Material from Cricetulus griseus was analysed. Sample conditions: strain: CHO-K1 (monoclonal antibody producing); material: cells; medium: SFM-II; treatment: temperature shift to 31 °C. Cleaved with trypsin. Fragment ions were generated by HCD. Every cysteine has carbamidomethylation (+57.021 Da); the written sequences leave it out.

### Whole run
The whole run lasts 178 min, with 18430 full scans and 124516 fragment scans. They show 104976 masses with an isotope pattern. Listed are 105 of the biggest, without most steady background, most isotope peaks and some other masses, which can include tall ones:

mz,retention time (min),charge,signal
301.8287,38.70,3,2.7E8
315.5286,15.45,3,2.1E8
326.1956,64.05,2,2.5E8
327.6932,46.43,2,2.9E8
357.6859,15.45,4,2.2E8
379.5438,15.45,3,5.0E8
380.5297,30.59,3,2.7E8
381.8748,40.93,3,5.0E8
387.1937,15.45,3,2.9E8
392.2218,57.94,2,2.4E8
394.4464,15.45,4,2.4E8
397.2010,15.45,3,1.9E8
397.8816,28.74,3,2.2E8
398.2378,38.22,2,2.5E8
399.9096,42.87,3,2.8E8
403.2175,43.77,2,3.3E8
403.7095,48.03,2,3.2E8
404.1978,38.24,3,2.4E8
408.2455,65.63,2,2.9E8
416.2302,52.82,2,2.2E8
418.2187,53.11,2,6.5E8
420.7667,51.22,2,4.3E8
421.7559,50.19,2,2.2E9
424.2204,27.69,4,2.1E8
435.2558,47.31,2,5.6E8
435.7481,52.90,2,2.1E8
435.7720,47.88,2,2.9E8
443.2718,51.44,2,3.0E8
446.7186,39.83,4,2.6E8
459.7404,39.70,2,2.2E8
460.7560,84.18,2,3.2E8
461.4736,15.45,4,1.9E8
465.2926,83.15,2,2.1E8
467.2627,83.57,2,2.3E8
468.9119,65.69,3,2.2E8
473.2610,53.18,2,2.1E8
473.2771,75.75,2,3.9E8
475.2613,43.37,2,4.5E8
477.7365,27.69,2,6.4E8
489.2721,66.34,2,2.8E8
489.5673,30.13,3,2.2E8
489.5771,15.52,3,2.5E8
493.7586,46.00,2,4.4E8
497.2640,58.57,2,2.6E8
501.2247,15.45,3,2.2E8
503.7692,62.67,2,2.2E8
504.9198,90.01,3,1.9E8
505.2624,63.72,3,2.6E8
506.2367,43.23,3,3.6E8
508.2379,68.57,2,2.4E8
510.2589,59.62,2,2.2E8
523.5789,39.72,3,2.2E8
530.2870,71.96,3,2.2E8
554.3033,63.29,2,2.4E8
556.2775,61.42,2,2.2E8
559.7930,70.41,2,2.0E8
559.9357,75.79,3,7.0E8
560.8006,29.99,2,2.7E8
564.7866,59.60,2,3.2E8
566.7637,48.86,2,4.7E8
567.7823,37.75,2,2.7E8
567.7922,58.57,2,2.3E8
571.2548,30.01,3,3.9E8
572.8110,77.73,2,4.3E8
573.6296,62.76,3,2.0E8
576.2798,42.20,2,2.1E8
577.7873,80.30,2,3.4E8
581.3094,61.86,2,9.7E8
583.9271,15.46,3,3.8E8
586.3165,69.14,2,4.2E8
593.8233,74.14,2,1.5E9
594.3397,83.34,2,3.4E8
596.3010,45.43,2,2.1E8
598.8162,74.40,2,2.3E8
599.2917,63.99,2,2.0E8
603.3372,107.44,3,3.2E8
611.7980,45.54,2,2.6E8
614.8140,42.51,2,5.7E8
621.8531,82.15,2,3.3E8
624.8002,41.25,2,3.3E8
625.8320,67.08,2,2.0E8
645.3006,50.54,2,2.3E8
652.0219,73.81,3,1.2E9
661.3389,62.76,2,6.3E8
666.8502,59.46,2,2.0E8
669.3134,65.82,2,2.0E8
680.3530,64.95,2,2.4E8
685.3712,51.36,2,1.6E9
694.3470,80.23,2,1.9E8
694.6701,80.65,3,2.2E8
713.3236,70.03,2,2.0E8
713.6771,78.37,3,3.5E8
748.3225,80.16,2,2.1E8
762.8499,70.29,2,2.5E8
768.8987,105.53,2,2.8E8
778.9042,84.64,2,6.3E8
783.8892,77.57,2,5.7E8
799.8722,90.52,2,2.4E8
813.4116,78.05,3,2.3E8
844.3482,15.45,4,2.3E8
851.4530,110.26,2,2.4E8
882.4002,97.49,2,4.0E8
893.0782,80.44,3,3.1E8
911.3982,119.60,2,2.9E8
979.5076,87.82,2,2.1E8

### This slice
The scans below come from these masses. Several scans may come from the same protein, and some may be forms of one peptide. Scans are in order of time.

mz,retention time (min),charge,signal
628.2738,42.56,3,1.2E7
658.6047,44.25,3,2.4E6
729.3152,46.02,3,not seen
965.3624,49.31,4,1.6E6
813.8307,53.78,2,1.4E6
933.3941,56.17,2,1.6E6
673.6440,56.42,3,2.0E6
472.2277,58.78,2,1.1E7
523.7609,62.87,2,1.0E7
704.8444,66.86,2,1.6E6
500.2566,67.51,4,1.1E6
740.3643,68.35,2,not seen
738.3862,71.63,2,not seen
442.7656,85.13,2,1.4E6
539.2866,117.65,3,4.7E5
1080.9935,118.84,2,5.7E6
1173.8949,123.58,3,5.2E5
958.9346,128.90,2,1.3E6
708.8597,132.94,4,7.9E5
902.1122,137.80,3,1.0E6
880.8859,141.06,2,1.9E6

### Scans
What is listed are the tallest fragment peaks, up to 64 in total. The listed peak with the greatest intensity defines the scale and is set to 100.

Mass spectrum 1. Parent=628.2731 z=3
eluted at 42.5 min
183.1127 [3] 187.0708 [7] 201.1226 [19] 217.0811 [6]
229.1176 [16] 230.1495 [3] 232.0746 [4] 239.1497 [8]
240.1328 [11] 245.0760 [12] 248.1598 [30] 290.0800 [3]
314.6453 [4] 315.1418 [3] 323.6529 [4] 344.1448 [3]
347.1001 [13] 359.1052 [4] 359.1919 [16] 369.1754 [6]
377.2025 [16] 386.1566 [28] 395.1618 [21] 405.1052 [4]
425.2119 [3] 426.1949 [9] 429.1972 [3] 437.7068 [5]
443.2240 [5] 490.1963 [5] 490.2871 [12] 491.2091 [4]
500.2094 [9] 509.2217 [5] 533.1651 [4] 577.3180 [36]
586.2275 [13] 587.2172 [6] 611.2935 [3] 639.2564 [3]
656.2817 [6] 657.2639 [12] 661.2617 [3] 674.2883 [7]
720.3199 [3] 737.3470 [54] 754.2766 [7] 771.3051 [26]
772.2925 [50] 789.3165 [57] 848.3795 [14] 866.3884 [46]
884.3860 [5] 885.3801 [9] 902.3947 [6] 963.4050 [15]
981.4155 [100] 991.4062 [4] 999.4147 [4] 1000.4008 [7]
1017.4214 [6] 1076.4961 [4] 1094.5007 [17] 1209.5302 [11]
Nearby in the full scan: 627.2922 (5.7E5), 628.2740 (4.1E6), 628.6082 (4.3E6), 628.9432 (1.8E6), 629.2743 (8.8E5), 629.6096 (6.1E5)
Annotated peaks: 248.1598: y2 +TK, 377.2025: y3 +E, 490.2871: y4 +L, 577.3180: y5 +S, 737.3470: y6 +C, 369.1754: y6++, 866.3884: y7 +E, 981.4155: y8 +D, 491.2091: y8++, 1094.5007: y9 +I, 1209.5302: y10 +D, 443.2240: b4, 674.2883: b6 +CA, 789.3165: b7 +D, 395.1618: b7++, 902.3947: b8 +I, 1017.4214: b9 +D, 509.2217: b9++, 230.1495: y2-H2O, 359.1919: y3-H2O, 720.3199: y6-NH3, 848.3795: y7-H2O, 963.4050: y8-H2O, 1076.4961: y9-H2O, 239.1497: b2-H2O, 240.1328: b2-NH3, 425.2119: b4-H2O, 426.1949: b4-NH3, 586.2275: b5-NH3, 656.2817: b6-H2O, 657.2639: b6-NH3, 771.3051: b7-H2O, 772.2925: b7-NH3, 386.1566: b7-H2O++, 884.3860: b8-H2O, 885.3801: b8-NH3, 999.4147: b9-H2O, 1000.4008: b9-NH3, 500.2094: b9-H2O++, 183.1127: int SL-H2O, 187.0708: int GE, 201.1226: int SL, 217.0811: int DE-CO, 229.1176: int DI, 232.0746: int CA, 245.0760: int DE, 290.0800: int EC, 344.1448: int DID, 347.1001: int GEC, 405.1052: int DEC, 490.1963: int ECSL
Best candidate: QKGECADIDECSLETK
Certainty: very strong, 99%
Other possibilities: nothing close

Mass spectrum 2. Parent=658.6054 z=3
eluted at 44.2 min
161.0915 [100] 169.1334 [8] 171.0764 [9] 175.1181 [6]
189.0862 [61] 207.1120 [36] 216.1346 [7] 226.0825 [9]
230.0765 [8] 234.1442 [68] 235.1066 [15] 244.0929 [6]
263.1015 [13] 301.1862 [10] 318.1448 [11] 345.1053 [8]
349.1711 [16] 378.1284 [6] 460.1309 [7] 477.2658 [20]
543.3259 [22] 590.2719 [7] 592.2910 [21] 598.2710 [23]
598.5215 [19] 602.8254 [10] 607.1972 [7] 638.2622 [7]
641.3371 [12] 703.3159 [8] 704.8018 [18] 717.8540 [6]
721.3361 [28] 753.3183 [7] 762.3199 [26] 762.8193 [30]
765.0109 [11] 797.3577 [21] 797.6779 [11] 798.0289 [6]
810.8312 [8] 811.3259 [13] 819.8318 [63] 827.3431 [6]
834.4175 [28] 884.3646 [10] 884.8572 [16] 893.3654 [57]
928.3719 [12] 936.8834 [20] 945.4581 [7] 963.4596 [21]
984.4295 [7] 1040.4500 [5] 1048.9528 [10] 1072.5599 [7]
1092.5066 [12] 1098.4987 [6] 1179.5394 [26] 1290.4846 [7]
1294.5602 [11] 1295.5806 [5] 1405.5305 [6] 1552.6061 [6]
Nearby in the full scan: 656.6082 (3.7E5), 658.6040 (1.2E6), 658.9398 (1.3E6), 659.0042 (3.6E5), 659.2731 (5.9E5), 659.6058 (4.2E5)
Annotated peaks: 234.1442: y2 +SK, 349.1711: y3 +D, 477.2658: y4 +K, 592.2910: y5 +D, 721.3361: y6 +E, 834.4175: y7 +L, 963.4596: y8 +E, 1092.5066: y9 +E, 1179.5394: y10 +S, 590.2719: y10++, 1294.5602: y11 +D, 704.8018: y12++ +N, 762.3199: y13++ +D, 819.8318: y14++ +D, 893.3654: y15++ +F, 936.8834: y16++ +S, 189.0862: b2 +TS, 216.1346: y2-H2O, 945.4581: y8-H2O, 753.3183: y13-H2O++, 810.8312: y14-H2O++, 811.3259: y14-NH3++, 884.3646: y15-H2O++, 884.8572: y15-NH3++, 928.3719: y16-NH3++, 171.0764: b2-H2O, 318.1448: b3-H2O, 161.0915: a2, 207.1120: int SF-CO, 230.0765: int DN, 235.1066: int SF, 263.1015: int FD, 345.1053: int DDN, 378.1284: int FDD, 460.1309: int DDND, 762.8193: y13++ 13C
Best candidate: TSFDDNDSEELEDKDSK
Certainty: very strong, 99%
Other possibilities: nothing close

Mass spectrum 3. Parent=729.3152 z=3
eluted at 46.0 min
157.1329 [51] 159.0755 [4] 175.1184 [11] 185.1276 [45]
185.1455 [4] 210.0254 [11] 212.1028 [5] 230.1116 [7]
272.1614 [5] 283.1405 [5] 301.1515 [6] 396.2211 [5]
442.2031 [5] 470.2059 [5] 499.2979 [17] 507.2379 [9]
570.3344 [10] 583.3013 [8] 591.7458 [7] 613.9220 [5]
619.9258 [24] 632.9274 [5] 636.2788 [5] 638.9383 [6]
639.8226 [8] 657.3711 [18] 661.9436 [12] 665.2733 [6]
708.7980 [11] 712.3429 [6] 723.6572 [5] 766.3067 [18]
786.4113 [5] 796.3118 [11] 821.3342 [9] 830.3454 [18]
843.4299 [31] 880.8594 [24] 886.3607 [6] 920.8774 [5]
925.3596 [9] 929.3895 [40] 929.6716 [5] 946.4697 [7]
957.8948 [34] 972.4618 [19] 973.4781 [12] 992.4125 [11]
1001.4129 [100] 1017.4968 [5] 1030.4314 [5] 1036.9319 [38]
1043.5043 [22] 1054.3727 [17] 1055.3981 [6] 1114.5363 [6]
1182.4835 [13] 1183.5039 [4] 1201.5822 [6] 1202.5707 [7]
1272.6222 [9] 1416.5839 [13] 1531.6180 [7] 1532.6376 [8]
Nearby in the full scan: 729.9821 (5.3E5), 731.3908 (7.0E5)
Annotated peaks: 175.1184: y1 +R, 507.2379: y4 +CTA, 636.2788: y5 +E, 796.3118: y6 +C, 925.3596: y7 +E, 1054.3727: y8 +E, 1182.4835: y9 +K, 591.7458: y9++, 665.2733: y10++ +F, 1416.5839: y11 +S, 708.7980: y11++, 1531.6180: y12 +D, 766.3067: y12++, 830.3454: y13++ +Q, 880.8594: y14++ +T, 929.3895: y15++ +P, 957.8948: y16++ +G, 638.9383: y16+++, 1001.4129: y17++ +S, 1036.9319: y18++ +A, 185.1276: b2 +LA, 272.1614: b3 +S, 821.3342: y13-H2O++, 920.8774: y15-NH3++, 992.4125: y17-H2O++, 1114.5363: b11-H2O, 157.1329: a2, 723.6572: parent-NH3+++, 159.0755: int AS, 212.1028: int TQ-H2O, 230.1116: int TQ
Best candidate: LASGPTQDSFKEECECTAR
Certainty: very strong, 99%
Other possibilities: nothing close

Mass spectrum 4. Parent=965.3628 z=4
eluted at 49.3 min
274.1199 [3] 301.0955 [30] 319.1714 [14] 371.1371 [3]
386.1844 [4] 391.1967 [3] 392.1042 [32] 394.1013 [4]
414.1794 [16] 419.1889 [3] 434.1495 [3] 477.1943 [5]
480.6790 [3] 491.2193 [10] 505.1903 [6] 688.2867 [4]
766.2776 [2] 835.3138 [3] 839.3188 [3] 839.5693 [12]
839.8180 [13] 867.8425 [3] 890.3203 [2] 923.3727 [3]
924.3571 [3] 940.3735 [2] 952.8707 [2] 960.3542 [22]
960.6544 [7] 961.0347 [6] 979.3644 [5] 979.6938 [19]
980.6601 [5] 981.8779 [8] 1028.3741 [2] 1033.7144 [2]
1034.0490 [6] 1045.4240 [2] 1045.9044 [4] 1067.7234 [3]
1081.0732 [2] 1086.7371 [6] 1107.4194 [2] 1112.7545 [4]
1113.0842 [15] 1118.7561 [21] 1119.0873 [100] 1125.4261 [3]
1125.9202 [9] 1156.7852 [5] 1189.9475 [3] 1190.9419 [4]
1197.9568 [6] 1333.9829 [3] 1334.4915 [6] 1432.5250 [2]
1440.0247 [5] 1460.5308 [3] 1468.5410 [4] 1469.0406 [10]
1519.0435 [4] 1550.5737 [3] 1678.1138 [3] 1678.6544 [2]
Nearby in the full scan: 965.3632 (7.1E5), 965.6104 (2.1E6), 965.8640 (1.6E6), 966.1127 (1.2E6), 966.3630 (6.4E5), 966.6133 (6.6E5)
Annotated peaks: 319.1714: y3 +GSR, 491.2193: y5 +GD, 766.2776: y7 +CD, 960.3542: y9 +GH, 480.6790: y9++, 924.3571: y17++, 952.8707: y18++ +G, 1125.4261: y21++ +CQG, 1189.9475: y22++ +E, 1333.9829: y24++ +CQ, 1440.0247: y26++ +PD, 1468.5410: y27++ +G, 979.3644: y27+++, 1033.7144: y28+++ +Y, 1118.7561: y31+++ +PGT, 392.1042: b3 +ACC, 505.1903: b4 +L, 923.3727: b8, 1334.4915: b12-H2O, 477.1943: a4, 419.1889: int PGTY, 434.1495: int CCL, 1034.0490: y28+++ 13C, 1125.9202: y21++ 13C, 1469.0406: y27++ 13C
Best candidate: ACCLPGTYGPDCQECQGGSQRPCSGN(deam)GHCDGDGSR
Certainty: moderate, 80%
Other possibilities: nothing close

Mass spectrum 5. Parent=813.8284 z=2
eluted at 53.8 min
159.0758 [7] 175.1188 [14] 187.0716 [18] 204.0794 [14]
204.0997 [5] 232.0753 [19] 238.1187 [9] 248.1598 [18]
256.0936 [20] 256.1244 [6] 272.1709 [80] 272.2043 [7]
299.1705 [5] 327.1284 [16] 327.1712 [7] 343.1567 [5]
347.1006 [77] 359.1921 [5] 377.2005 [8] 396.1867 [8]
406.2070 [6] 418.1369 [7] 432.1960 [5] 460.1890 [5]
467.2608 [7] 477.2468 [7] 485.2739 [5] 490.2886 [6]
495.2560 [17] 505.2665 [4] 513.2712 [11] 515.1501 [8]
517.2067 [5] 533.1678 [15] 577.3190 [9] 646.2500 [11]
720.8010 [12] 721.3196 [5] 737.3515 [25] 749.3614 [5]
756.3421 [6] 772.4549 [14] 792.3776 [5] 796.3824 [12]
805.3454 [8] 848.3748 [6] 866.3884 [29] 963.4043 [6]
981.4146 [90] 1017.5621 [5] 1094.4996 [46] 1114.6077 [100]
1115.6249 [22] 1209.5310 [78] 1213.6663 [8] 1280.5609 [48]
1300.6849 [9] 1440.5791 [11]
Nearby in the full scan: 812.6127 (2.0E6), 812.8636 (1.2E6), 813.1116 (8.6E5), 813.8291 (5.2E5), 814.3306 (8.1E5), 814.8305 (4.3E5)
Compared with scan 1, the neutral mass is about 256.16 Da lighter. The peaks in common include scan 1's y3, y4, y5, y6, y7, y8, y9 and y10. Shifted by that mass: scan 1's b4 to 187.0716 (b2 here), b6 to 418.1369 (b4 here), b7 to 533.1678 (b5 here), b8 to 646.2500 (b6 here).
Annotated peaks: 248.1598: y2 +TK, 377.2005: y3 +E, 490.2886: y4 +L, 577.3190: y5 +S, 737.3515: y6 +C, 866.3884: y7 +E, 981.4146: y8 +D, 1094.4996: y9 +I, 1209.5310: y10 +D, 1280.5609: y11 +A, 1440.5791: y12 +C, 720.8010: y12++, 187.0716: b2 +GE, 347.1006: b3 +C, 418.1369: b4 +A, 533.1678: b5 +D, 646.2500: b6 +I, 359.1921: y3-H2O, 848.3748: y7-H2O, 963.4043: y8-H2O, 515.1501: b5-H2O, 159.0758: a2, 204.0794: int CA-CO, 232.0753: int CA
Best candidate: GECADIDECSLETK
Certainty: very strong, 99%
Other possibilities: nothing close

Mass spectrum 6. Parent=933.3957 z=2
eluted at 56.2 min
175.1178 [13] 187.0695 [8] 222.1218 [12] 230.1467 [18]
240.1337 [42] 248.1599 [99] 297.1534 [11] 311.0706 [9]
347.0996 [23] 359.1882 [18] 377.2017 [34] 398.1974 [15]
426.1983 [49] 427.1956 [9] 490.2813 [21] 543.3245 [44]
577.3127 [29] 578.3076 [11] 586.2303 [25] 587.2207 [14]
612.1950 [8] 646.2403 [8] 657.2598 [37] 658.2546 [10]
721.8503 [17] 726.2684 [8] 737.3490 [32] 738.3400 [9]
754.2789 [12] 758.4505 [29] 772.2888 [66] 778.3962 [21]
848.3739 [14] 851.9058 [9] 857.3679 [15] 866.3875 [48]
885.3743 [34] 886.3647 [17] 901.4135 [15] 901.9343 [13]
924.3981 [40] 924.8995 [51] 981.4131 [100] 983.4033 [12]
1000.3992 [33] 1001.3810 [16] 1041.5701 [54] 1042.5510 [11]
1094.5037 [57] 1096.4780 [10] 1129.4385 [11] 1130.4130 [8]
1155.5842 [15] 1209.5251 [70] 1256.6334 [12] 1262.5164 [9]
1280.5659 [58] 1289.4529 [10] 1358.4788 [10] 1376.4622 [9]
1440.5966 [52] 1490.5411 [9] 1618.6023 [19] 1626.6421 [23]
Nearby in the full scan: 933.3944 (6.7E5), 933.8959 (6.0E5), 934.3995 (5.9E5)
Relative to scan 1, the neutral mass is about 17.02 Da lighter. Recurring here: that scan's y3, y4, y5, y6, y7, y8, y9 and y10. Moved by the same mass: scan 1's b4 to 426.1983, b6 to 657.2598, b7 to 772.2888, b8 to 885.3743, b9 to 1000.3992.
Annotated peaks: 248.1599: y2 +TK, 377.2017: y3 +E, 490.2813: y4 +L, 577.3127: y5 +S, 737.3490: y6 +C, 866.3875: y7 +E, 981.4131: y8 +D, 1094.5037: y9 +I, 1209.5251: y10 +D, 1280.5659: y11 +A, 1440.5966: y12 +C, 1626.6421: y14 +GE, 240.1337: b2 +(pyro)-QK, 297.1534: b3 +G, 426.1983: b4 +E, 586.2303: b5 +C, 657.2598: b6 +A, 772.2888: b7 +D, 885.3743: b8 +I, 1000.3992: b9 +D, 1129.4385: b10 +E, 1289.4529: b11 +C, 230.1467: y2-H2O, 359.1882: y3-H2O, 848.3739: y7-H2O, 222.1218: b2-H2O, 754.2789: b7-H2O, 1358.4788: b12-H2O, 924.3981: parent-H2O++, 924.8995: parent-NH3++, 187.0695: int GE, 347.0996: int GEC
Best candidate: (pyro)-QKGECADIDECSLETK
Certainty: very strong, 99%
Other possibilities: nothing close

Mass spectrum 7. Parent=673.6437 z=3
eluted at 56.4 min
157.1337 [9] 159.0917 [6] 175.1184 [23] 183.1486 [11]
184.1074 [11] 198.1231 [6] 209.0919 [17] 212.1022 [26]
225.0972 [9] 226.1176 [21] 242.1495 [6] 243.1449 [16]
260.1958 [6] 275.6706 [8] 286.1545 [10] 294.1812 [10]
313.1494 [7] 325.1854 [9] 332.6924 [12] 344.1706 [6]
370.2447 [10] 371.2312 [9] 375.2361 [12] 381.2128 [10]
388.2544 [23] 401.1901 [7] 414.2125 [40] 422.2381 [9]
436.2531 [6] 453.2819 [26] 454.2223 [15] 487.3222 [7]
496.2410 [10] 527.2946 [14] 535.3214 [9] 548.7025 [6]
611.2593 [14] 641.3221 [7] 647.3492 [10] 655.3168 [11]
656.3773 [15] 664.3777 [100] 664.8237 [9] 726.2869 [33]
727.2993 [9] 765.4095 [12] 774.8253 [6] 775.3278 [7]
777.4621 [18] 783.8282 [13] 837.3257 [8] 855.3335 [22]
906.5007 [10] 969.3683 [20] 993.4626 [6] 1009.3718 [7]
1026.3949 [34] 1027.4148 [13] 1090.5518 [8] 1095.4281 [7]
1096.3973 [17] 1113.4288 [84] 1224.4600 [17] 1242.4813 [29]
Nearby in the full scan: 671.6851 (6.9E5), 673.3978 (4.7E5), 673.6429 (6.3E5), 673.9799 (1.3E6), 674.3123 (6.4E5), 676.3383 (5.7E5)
Annotated peaks: 294.1812: y2 +FK, 381.2128: y3 +S, 496.2410: y4 +D, 611.2593: y5 +D, 726.2869: y6 +D, 855.3335: y7 +E, 969.3683: y8 +N, 1026.3949: y9 +G, 1113.4288: y10 +S, 1242.4813: y11 +E, 783.8282: y14++ +PNI, 243.1449: b2 +NK, 453.2819: b4 +PL, 275.6706: b5++ +P, 664.3777: b6 +N, 332.6924: b6++, 777.4621: b7 +I, 906.5007: b8 +E, 837.3257: y7-H2O, 1009.3718: y9-NH3, 1095.4281: y10-H2O, 1096.3973: y10-NH3, 548.7025: y10-NH3++, 1224.4600: y11-H2O, 774.8253: y14-H2O++, 775.3278: y14-NH3++, 226.1176: b2-NH3, 436.2531: b4-NH3, 647.3492: b6-NH3, 184.1074: int PN-CO, 212.1022: int PN, 325.1854: int LPN, 422.2381: int PLPN, 535.3214: int PLPNI
Best candidate: NKPLPNIESGNEDDDSFK
Certainty: very strong, 99%
Other possibilities: nothing close

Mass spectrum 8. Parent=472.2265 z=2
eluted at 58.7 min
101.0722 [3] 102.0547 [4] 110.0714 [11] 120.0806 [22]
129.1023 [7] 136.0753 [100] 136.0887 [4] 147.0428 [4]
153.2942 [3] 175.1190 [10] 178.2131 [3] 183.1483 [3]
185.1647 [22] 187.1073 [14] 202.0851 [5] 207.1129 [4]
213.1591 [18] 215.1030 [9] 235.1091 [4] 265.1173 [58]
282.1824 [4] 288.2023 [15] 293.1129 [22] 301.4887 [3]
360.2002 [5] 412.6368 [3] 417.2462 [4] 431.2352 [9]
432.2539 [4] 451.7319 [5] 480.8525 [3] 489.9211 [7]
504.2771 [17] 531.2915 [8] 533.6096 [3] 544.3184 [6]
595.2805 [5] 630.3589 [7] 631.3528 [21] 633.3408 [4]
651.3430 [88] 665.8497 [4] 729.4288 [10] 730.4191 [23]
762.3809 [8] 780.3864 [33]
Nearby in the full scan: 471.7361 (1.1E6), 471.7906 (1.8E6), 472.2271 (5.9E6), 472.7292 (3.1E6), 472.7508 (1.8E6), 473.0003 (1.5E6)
Annotated peaks: 175.1190: y1 +R, 288.2023: y2 +I, 417.2462: y3 +E, 504.2771: y4 +S, 651.3430: y5 +F, 780.3864: y6 +E, 293.1129: b2 +YE, 633.3408: y5-H2O, 762.3809: y6-H2O, 265.1173: a2, 207.1129: int FS-CO, 235.1091: int FS, 102.0547: imm(E), 120.0806: imm(F), 136.0753: imm(Y)
Best candidate: YEFSEIR
Certainty: very strong, 99%
Other possibilities: nothing close
Likely also present: VLVSLAAGGR, 2+, precursor 471.79. Ions: 213.1591: b2, 360.2002: y4, 431.2352: y5, 544.3184: y6, 631.3528: y7, 730.4191: y8

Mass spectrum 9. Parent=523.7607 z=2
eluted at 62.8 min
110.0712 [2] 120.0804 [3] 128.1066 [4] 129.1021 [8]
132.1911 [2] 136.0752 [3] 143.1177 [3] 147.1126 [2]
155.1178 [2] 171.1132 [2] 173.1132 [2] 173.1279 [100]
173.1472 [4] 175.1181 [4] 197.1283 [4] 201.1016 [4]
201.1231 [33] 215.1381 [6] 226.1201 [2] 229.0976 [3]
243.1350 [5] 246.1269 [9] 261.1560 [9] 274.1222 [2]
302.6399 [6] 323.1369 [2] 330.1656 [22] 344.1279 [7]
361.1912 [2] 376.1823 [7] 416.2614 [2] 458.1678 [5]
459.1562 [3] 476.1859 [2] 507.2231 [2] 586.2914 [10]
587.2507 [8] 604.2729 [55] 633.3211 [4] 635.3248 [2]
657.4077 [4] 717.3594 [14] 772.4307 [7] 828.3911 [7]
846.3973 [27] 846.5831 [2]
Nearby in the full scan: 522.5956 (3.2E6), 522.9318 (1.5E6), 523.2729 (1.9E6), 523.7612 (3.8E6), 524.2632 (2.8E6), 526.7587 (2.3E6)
Annotated peaks: 147.1126: y1 +K, 261.1560: y2 +N, 376.1823: y3 +D, 507.2231: y4 +M, 604.2729: y5 +P, 302.6399: y5++, 717.3594: y6 +L, 846.3973: y7 +E, 201.1231: b2 +SI, 330.1656: b3 +E, 129.1021: y1-H2O, 587.2507: y5-NH3, 828.3911: y7-H2O, 173.1279: a2, 215.1381: int IE-CO, 243.1350: int IE, 344.1279: int PMD, 458.1678: int PMDN
Best candidate: SIELPMDNK
Certainty: very strong, 99%
Other possibilities: nothing close

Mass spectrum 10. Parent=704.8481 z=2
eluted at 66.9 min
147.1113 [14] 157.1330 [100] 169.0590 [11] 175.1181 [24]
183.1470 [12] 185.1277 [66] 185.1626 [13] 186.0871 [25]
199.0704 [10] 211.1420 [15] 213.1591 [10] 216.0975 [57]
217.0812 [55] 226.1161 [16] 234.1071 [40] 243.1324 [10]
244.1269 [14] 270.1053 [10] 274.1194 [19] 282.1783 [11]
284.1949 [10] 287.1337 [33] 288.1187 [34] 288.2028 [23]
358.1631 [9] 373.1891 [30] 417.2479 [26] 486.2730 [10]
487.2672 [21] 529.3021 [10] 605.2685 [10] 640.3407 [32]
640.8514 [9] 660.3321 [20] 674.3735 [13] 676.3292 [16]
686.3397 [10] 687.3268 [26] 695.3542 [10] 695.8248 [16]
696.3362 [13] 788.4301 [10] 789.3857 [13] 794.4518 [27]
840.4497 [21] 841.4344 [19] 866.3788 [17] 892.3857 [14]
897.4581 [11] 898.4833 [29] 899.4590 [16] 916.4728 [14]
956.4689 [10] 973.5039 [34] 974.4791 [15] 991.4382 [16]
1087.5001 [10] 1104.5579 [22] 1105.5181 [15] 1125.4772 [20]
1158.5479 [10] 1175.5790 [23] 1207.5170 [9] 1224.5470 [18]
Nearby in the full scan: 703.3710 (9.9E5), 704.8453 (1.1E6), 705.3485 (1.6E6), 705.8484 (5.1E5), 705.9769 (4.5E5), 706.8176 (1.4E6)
Annotated peaks: 234.1071: y2 +NT, 1125.4772: y10, 1224.5470: y11 +V, 185.1277: b2 +AL, 284.1949: b3 +V, 674.3735: b6 +DKF, 788.4301: b7 +N, 916.4728: b8 +Q, 973.5039: b9 +G, 487.2672: b9++, 1104.5579: b10 +M, 1175.5790: b11 +A, 216.0975: y2-H2O, 217.0812: y2-NH3, 287.1337: y3-H2O, 288.1187: y3-NH3, 1207.5170: y11-NH3, 660.3321: y12-H2O++, 898.4833: b8-H2O, 899.4590: b8-NH3, 956.4689: b9-NH3, 1087.5001: b10-NH3, 1158.5479: b11-NH3, 157.1330: a2, 695.8248: parent-H2O++, 696.3362: parent-NH3++, 185.1626: int LV-CO, 186.0871: int QG, 213.1591: int LV, 244.1269: int DK
Best candidate: ALVDKFNQGMANT
Certainty: very strong, 99%
Other possibilities: nothing close

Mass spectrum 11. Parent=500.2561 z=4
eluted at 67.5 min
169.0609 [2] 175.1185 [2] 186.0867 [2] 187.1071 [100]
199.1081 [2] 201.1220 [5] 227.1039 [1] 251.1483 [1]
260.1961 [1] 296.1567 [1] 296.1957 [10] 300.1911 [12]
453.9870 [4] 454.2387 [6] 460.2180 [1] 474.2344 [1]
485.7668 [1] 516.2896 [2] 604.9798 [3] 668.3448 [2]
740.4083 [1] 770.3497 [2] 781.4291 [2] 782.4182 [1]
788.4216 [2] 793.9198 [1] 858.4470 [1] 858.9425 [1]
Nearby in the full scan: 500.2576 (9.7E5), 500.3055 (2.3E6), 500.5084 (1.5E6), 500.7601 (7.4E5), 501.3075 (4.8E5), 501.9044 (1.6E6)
Annotated peaks: 175.1185: y1 +R, 668.3448: y5, 781.4291: y6 +L, 516.2896: y8++ +HI, 793.9198: y13++, 858.4470: y14++ +E, 604.9798: y15+++ +P, 453.9870: y15++++, 186.0867: b2 +AN, 169.0609: b2-NH3, 454.2387: y15++++ 13C, 858.9425: y14++ 13C
Best candidate: ANPEDQQALHILHLQDR
Certainty: strong, 90%
Other possibilities: nothing close

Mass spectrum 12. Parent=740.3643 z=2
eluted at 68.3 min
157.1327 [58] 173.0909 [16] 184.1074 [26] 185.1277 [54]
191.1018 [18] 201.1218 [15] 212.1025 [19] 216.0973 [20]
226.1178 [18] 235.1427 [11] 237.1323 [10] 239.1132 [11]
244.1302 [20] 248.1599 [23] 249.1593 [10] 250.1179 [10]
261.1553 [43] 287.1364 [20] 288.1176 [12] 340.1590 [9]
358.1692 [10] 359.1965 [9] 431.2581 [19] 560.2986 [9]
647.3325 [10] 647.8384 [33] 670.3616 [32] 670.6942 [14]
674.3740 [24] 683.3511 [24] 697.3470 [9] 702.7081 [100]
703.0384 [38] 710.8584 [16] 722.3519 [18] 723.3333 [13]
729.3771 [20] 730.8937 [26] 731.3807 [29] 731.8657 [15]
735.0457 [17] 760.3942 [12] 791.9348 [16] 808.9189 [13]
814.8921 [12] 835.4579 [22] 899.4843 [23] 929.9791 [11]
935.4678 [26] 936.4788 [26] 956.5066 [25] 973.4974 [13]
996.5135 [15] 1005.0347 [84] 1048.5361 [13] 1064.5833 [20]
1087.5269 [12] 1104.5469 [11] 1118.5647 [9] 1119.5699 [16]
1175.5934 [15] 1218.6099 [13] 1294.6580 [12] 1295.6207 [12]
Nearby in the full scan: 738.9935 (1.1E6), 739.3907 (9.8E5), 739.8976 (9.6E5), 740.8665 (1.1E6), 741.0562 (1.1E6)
Compared with scan 10, the neutral mass is about 71.03 Da heavier. The peaks in common include scan 10's b2, b6, b9, b10 and b11.
Annotated peaks: 191.1018: y2 +TA, 1295.6207: y12, 185.1277: b2 +AL, 674.3740: b6, 973.4974: b9 +NQG, 1104.5469: b10 +M, 1175.5934: b11 +A, 173.0909: y2-H2O, 287.1364: y3-H2O, 288.1176: y3-NH3, 358.1692: y4-H2O, 1087.5269: b10-NH3, 157.1327: a2, 731.8657: parent-NH3++
Best candidate: ALVDKFNQGMANTA
Certainty: strong, 85%
Other possibilities: nothing close

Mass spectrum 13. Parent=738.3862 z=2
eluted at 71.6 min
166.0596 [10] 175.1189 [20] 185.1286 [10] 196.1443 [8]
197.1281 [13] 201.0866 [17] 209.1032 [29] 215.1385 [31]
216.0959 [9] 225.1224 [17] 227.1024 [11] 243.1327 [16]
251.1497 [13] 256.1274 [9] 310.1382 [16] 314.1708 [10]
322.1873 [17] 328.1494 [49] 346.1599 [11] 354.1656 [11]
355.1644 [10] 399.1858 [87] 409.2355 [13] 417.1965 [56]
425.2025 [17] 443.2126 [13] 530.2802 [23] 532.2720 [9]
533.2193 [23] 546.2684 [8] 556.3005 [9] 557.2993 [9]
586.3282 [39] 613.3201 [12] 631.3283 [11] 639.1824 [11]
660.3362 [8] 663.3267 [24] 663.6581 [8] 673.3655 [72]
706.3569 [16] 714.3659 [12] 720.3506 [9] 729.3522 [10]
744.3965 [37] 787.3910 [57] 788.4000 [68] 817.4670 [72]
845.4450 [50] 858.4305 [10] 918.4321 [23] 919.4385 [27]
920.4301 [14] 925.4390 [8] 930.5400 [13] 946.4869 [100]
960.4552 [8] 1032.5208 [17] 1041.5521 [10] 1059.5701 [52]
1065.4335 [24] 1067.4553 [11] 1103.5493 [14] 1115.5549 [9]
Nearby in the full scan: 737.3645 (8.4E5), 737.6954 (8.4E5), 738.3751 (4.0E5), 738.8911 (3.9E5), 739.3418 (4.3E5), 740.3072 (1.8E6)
Annotated peaks: 175.1189: y1 +R, 586.3282: y5, 673.3655: y6 +S, 744.3965: y7 +A, 845.4450: y8 +T, 946.4869: y9 +T, 1059.5701: y10 +L, 346.1599: b3 +(ac)-TTT, 417.1965: b4 +A, 530.2802: b5 +L, 631.3283: b6 +T, 557.2993: y11-NH3++, 227.1024: b2-H2O, 328.1494: b3-H2O, 399.1858: b4-H2O, 613.3201: b6-H2O, 714.3659: b7-H2O, 185.1286: int AL, 197.1281: int LT-H2O, 215.1385: int LT, 216.0959: int SQ, 256.1274: int ASP
Best candidate: (ac)-TTTALTTASPSQVR
Certainty: very strong, 99%
Other possibilities: nothing close

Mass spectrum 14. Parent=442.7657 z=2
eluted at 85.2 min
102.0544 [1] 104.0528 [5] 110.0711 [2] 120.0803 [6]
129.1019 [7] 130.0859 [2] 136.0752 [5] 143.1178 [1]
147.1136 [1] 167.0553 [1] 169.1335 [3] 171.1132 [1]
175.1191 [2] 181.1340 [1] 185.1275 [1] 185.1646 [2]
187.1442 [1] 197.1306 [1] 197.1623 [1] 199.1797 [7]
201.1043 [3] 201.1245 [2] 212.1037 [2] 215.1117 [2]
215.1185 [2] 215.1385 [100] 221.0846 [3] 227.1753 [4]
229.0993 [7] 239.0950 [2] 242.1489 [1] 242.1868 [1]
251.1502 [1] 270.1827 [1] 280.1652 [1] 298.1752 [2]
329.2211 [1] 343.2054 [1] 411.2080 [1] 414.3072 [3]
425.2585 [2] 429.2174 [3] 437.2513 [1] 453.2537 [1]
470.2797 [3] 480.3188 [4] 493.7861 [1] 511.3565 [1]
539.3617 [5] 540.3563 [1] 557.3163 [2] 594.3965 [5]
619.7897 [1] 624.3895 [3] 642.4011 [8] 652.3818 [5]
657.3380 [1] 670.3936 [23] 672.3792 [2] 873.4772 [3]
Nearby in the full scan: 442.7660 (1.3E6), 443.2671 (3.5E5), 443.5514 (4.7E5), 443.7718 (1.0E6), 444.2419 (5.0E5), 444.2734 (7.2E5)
Annotated peaks: 215.1385: y2 +PV, 242.1868: b2 +KL, 329.2211: b3 +S, 539.3617: b5 +LP, 270.1827: b5++, 670.3936: b6 +M, 197.1306: y2-H2O, 652.3818: b6-H2O, 642.4011: a6, 201.1043: int PM-CO, 201.1245: int LS, 229.0993: int PM, 280.1652: int SLP-H2O, 298.1752: int SLP, 429.2174: int SLPM, 104.0528: imm(M)
Best candidate: KLSLPMPV
Certainty: moderate, 80%
Other possibilities: nothing close

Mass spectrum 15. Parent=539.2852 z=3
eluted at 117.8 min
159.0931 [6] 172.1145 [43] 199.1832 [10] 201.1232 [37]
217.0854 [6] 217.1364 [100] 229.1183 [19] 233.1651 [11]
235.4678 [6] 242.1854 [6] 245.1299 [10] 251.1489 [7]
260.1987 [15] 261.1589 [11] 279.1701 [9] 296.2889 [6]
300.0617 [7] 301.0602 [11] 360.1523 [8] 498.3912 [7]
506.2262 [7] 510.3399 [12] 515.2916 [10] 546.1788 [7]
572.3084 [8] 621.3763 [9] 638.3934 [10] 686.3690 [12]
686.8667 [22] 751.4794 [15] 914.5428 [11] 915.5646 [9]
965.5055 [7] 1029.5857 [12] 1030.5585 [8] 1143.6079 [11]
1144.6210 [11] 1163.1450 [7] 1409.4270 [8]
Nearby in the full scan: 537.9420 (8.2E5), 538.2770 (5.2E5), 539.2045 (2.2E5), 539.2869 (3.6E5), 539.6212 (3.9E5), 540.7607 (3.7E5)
Annotated peaks: 260.1987: y2 +LK, 510.3399: y4 +HI, 638.3934: y5 +Q, 751.4794: y6 +L, 914.5428: y7 +Y, 1029.5857: y8 +D, 515.2916: y8++, 1143.6079: y9 +N, 572.3084: y9++, 686.3690: y11++ +DL, 245.1299: b2 +MI, 360.1523: b3 +D, 242.1854: y2-H2O, 621.3763: y5-NH3, 217.1364: a2, 201.1232: int ID-CO, 229.1183: int ID, 251.1489: int HI, 506.2262: int LNDY, 1144.6210: y9 13C
Best candidate: MIDLNDYLQHILK
Certainty: very strong, 99%
Other possibilities: nothing close

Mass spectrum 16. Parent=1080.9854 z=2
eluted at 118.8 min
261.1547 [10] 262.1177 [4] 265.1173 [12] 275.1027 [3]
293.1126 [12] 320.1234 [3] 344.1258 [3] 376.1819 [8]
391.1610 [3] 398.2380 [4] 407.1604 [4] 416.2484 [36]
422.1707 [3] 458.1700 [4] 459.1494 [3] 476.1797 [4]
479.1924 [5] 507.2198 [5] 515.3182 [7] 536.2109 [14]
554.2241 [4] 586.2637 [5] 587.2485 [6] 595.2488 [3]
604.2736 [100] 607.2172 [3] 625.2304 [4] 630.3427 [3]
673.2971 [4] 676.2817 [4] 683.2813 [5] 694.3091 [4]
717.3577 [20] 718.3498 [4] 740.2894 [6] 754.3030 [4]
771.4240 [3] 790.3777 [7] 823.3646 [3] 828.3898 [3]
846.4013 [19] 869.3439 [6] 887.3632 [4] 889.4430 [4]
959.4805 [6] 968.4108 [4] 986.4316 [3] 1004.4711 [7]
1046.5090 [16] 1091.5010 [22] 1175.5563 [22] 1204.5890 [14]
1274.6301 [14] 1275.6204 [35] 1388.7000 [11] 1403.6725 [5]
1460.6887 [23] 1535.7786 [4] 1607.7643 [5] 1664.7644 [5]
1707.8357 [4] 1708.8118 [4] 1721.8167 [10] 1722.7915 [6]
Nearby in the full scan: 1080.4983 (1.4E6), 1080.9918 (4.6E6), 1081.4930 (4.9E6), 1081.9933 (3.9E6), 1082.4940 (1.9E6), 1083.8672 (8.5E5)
Relative to scan 9, the neutral mass is about 1114.45 Da heavier. Recurring here: that scan's y2, y3, y4, y5, y6 and y7.
Annotated peaks: 261.1547: y2 +NK, 376.1819: y3 +D, 507.2198: y4 +M, 604.2736: y5 +P, 717.3577: y6 +L, 846.4013: y7 +E, 959.4805: y8 +I, 1046.5090: y9 +S, 1175.5563: y10 +E, 1274.6301: y11 +V, 1403.6725: y12 +E, 1460.6887: y13 +G, 1607.7643: y14 +F, 1664.7644: y15 +G, 1721.8167: y16 +G, 293.1126: b2 +EY, 554.2241: b5 +FGG, 887.3632: b8 +FGE, 986.4316: b9 +V, 586.2637: y5-H2O, 587.2485: y5-NH3, 828.3898: y7-H2O, 275.1027: b2-H2O, 422.1707: b3-H2O, 479.1924: b4-H2O, 536.2109: b5-H2O, 683.2813: b6-H2O, 869.3439: b8-H2O, 968.4108: b9-H2O, 265.1173: a2, 262.1177: int FGG, 344.1258: int PMD, 391.1610: int GFGE, 458.1700: int PMDN
Best candidate: EYFGGFGEVESIELPMDNK
Certainty: very strong, 99%
Other possibilities: nothing close

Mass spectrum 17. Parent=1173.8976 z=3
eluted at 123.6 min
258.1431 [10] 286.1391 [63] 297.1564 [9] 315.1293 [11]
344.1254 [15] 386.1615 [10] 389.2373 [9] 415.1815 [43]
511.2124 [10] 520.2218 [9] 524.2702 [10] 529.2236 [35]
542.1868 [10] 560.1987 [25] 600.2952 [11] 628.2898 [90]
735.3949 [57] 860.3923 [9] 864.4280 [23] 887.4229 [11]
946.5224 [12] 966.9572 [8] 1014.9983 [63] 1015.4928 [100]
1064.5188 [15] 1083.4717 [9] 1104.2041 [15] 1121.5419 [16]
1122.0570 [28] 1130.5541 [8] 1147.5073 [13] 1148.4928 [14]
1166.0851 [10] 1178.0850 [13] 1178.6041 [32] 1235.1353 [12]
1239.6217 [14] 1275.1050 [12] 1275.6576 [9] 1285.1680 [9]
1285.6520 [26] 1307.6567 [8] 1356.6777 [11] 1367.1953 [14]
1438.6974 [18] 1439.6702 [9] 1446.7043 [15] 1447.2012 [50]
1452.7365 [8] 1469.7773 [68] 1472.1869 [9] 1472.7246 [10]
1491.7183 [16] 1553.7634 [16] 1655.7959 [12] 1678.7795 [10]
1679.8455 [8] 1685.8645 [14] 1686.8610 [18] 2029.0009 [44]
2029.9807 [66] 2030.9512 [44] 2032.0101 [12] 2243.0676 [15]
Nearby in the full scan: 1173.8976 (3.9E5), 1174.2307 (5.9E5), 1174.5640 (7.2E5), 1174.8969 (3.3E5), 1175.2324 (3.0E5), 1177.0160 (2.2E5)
Annotated peaks: 389.2373: y3 +LEK, 946.5224: y8, 1275.6576: y11 +SEI, 1469.7773: y13 +PP, 735.3949: y13++, 1685.8645: y15 +SE, 2029.0009: y18 +PMD, 1014.9983: y18++, 1064.5188: y19++ +V, 1121.5419: y20++ +N, 1178.0850: y21++ +I, 1285.1680: y23++ +TL, 1446.7043: y25++ +CY, 286.1391: b3 +(ac)-TAA, 415.1815: b4 +E, 529.2236: b5 +N, 628.2898: b6 +V, 1491.7183: b13, 600.2952: y5-H2O, 1452.7365: y13-NH3, 1679.8455: y30-H2O++, 511.2124: b5-H2O, 1147.5073: b10-H2O, 1148.4928: b10-NH3, 1678.7795: b30-NH3++, 258.1431: a3, 315.1293: int AEN, 344.1254: int PMD, 524.2702: int PPSEI, 560.1987: int PMDSE, 1015.4928: y18++ 13C, 1447.2012: y25++ 13C, 1686.8610: y15 13C
Best candidate: (ac)-TAAENVCYTLINVPMDSEPPSEISLKNDLEK
Certainty: strong, 90%
Other possibilities: nothing close

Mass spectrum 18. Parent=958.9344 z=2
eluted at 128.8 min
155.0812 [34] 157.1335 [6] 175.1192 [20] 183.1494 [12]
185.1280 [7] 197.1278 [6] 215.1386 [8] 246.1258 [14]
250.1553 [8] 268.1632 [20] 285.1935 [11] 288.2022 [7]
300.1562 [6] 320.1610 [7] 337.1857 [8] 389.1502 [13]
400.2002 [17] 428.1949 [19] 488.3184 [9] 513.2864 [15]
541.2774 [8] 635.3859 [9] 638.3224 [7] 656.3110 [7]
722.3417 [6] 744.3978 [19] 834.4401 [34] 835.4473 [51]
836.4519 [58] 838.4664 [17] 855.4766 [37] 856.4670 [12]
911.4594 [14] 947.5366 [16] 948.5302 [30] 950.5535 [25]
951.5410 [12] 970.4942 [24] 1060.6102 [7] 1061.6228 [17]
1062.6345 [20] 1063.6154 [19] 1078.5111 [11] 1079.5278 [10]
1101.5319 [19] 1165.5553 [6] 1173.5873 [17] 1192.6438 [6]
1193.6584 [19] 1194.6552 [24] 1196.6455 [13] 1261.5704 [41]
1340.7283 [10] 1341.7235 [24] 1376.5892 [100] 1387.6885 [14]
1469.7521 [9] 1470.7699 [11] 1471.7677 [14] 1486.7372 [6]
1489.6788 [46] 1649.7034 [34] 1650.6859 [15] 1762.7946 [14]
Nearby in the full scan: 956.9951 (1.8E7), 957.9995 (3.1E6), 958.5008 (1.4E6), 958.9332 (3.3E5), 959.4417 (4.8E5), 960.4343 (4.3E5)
Annotated peaks: 175.1192: y1 +R, 288.2022: y2 +L, 488.3184: y4 +SL, 635.3859: y5 +F, 855.4766: y7 +GY, 970.4942: y8 +D, 1101.5319: y9 +M, 1261.5704: y10 +C, 1376.5892: y11 +D, 1489.6788: y12 +I, 1649.7034: y13 +C, 1762.7946: y14 +L, 155.0812: b2 +GP, 268.1632: b3 +L, 428.1949: b4 +C, 541.2774: b5 +I, 656.3110: b6 +D, 250.1553: b3-H2O, 400.2002: a4, 513.2864: a5, 389.1502: int CID
Best candidate: GPLCIDCMDGYFSLLR
Certainty: very strong, 99%
Other possibilities: nothing close

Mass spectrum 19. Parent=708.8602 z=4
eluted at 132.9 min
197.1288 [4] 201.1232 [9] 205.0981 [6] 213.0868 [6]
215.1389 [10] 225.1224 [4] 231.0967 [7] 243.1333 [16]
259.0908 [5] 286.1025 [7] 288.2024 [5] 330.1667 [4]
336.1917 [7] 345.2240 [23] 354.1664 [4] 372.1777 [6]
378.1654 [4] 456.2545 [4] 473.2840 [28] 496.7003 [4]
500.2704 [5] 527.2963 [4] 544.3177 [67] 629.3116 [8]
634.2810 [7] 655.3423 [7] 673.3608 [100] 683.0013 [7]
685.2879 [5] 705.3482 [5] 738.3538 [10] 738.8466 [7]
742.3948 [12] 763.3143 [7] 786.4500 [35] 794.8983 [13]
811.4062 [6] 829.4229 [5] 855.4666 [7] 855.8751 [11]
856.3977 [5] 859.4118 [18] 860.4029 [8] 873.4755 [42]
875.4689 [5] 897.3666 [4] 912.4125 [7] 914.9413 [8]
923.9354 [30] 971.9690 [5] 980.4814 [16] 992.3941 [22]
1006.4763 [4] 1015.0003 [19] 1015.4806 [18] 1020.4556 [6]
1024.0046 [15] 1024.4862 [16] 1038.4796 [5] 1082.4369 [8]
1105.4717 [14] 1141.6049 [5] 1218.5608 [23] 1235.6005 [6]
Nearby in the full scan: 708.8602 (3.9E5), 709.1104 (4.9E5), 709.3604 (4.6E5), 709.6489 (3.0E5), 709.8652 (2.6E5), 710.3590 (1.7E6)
Annotated peaks: 288.2024: y2 +IR, 345.2240: y3 +G, 473.2840: y4 +Q, 544.3177: y5 +A, 673.3608: y6 +E, 786.4500: y7 +L, 873.4755: y8 +S, 634.2810: b5, 763.3143: b6 +E, 992.3941: b8 +ND, 496.7003: b8++, 1105.4717: b9 +I, 1218.5608: b10 +L, 738.3538: b12++ +KE, 794.8983: b13++ +L, 859.4118: b14++ +E, 923.9354: b15++ +E, 980.4814: b16++ +L, 1024.0046: b17++ +S, 683.0013: b17+++, 456.2545: y4-NH3, 527.2963: y5-NH3, 655.3423: y6-H2O, 855.4666: y8-H2O, 914.9413: b15-H2O++, 971.9690: b16-NH3++, 1015.0003: b17-H2O++, 1015.4806: b17-NH3++, 1235.6005: b21-H2O++, 201.1232: int LS, 215.1389: int EL-CO, 225.1224: int EL-H2O, 231.0967: int EE-CO, 243.1333: int EL, 259.0908: int EE, 330.1667: int ELS, 354.1664: int ELE-H2O, 372.1777: int ELE, 500.2704: int KELE
Best candidate: KQDFDENDILKELEELSLEAQGIR
Certainty: very strong, 99%
Other possibilities: nothing close

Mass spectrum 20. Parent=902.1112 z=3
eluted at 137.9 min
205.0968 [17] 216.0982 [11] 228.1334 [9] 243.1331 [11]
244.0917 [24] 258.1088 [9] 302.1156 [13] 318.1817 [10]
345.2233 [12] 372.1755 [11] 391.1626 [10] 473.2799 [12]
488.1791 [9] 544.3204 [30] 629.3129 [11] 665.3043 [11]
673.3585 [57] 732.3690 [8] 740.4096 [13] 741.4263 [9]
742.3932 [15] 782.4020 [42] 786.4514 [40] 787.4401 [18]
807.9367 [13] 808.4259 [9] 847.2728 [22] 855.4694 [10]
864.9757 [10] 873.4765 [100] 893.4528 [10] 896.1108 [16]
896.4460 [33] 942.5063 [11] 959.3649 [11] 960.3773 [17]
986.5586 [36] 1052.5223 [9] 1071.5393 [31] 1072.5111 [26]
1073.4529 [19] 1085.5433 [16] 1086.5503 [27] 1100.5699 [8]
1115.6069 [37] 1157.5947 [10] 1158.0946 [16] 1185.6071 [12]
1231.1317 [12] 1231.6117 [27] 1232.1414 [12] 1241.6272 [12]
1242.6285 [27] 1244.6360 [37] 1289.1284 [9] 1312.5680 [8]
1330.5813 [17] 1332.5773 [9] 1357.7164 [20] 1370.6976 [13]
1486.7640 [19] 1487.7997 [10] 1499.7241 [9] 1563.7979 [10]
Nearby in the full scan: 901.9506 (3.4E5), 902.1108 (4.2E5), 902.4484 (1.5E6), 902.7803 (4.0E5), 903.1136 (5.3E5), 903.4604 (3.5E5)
Compared with scan 19, this peptide measures about 128.10 Da lighter. The peaks in common include scan 19's y3, y4, y5, y6, y7 and y8.
Annotated peaks: 345.2233: y3 +GIR, 473.2799: y4 +Q, 544.3204: y5 +A, 673.3585: y6 +E, 786.4514: y7 +L, 873.4765: y8 +S, 986.5586: y9 +L, 1115.6069: y10 +E, 1244.6360: y11 +E, 1357.7164: y12 +L, 1486.7640: y13 +E, 807.9367: y14++ +K, 1157.5947: y20++, 1231.1317: y21++ +F, 244.0917: b2 +QD, 391.1626: b3 +F, 855.4694: y8-H2O, 488.1791: b4-H2O, 847.2728: b7-NH3, 959.3649: b8-H2O, 960.3773: b8-NH3, 1073.4529: b9-NH3, 1330.5813: b11-NH3, 665.3043: b11-H2O++, 1072.5111: b18-NH3++, 216.0982: a2, 896.1108: parent-H2O+++, 896.4460: parent-NH3+++, 243.1331: int EL, 372.1755: int ELE, 1158.0946: y20++ 13C
Best candidate: QDFDENDILKELEELSLEAQGIR
Certainty: very strong, 99%
Other possibilities: nothing close

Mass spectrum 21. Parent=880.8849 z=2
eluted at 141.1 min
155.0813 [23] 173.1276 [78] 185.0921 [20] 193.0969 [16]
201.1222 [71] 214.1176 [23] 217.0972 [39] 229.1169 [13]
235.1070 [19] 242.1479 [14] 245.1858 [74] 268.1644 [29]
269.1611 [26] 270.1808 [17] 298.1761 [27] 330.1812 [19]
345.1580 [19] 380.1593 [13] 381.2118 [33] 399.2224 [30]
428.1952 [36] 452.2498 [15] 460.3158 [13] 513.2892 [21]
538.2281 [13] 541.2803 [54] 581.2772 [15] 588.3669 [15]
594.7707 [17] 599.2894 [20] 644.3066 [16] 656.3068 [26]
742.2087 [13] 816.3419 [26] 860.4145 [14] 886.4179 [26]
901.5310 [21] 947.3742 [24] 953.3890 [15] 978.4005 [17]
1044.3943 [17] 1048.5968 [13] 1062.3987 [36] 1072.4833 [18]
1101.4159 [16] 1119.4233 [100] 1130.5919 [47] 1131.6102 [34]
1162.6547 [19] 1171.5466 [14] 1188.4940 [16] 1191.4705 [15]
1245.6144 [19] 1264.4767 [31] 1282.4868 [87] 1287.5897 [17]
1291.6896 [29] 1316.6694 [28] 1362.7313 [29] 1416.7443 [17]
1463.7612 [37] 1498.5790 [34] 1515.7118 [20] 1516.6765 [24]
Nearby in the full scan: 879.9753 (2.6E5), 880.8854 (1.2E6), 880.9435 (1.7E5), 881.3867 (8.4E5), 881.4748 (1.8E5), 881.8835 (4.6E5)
Against scan 18, the neutral mass is about 156.10 Da lighter. Recurring here: scan 18's b2, b3, b4, b5 and b6.
Annotated peaks: 245.1858: y2 +LL, 155.0813: b2 +GP, 268.1644: b3 +L, 428.1952: b4 +C, 541.2803: b5 +I, 656.3068: b6 +D, 816.3419: b7 +C, 947.3742: b8 +M, 1062.3987: b9 +D, 1119.4233: b10 +G, 1282.4868: b11 +Y, 1044.3943: b9-H2O, 1101.4159: b10-H2O, 1264.4767: b11-H2O, 1498.5790: b13-H2O
Best candidate: GPLCIDCMDGYFSLL
Certainty: very strong, 98%
Other possibilities: nothing close

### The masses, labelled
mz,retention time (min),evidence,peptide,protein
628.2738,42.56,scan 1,QKGECADIDECSLETK,CRELD2
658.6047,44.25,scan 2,TSFDDNDSEELEDKDSK,Eif5b
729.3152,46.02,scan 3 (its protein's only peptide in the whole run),LASGPTQDSFKEECECTAR,Tstd2 (rests on one peptide)
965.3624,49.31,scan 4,ACCLPGTYGPDCQECQGGSQRPCSGN(deam)GHCDGDGSR (uncertain),"CRELD2, if the peptide is right"
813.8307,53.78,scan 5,GECADIDECSLETK,CRELD2
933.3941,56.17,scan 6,(pyro)-QKGECADIDECSLETK,CRELD2
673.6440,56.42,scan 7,NKPLPNIESGNEDDDSFK,Eif5b
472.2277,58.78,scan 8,YEFSEIR,CRELD2
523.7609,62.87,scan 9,SIELPMDNK,Hnrnpd
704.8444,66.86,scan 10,ALVDKFNQGMANT,CRELD2
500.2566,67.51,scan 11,ANPEDQQALHILHLQDR,Capn5
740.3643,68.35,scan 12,ALVDKFNQGMANTA,CRELD2
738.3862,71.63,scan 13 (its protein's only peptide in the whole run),(ac)-TTTALTTASPSQVR,FTH1 (rests on one peptide)
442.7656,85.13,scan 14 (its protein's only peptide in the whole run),KLSLPMPV (uncertain),"Kdelr3, if the peptide is right (rests on one peptide)"
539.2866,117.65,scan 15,MIDLNDYLQHILK,Copb1
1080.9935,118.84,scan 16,EYFGGFGEVESIELPMDNK,Hnrnpd
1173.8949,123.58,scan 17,(ac)-TAAENVCYTLINVPMDSEPPSEISLKNDLEK,Copb1
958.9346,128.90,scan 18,GPLCIDCMDGYFSLLR,CRELD2
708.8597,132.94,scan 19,KQDFDENDILKELEELSLEAQGIR,Eif5b
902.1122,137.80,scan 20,QDFDENDILKELEELSLEAQGIR,Eif5b
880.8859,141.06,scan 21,GPLCIDCMDGYFSLL,CRELD2

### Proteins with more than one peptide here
- Scans 1, 5, 6, 8, 10, 12, 18 and 21: 7 peptides of Protein disulfide isomerase CRELD2 (CRELD2, Q60438). These scans cover residues 35-48, 67-73, 173-188 and 283-298 of its 348 residues. Scan 4 may belong here too.
- Scans 2, 7, 19 and 20: 4 peptides of Eukaryotic translation initiation factor 5B (Eif5b, A0A8C2LV21). These scans cover residues 50-73, 107-123 and 206-223 of its 1217 residues.
- Scans 9 and 16: 2 peptides of Heterogeneous nuclear ribonucleoprotein D0 (Hnrnpd, A0A8C2M4Z4). These scans cover residues 198-216 of its 353 residues.
- Scans 15 and 17: 2 peptides of Coatomer subunit beta (Copb1, A0A8C2MCC1). These scans cover residues 2-32 and 859-871 of its 953 residues.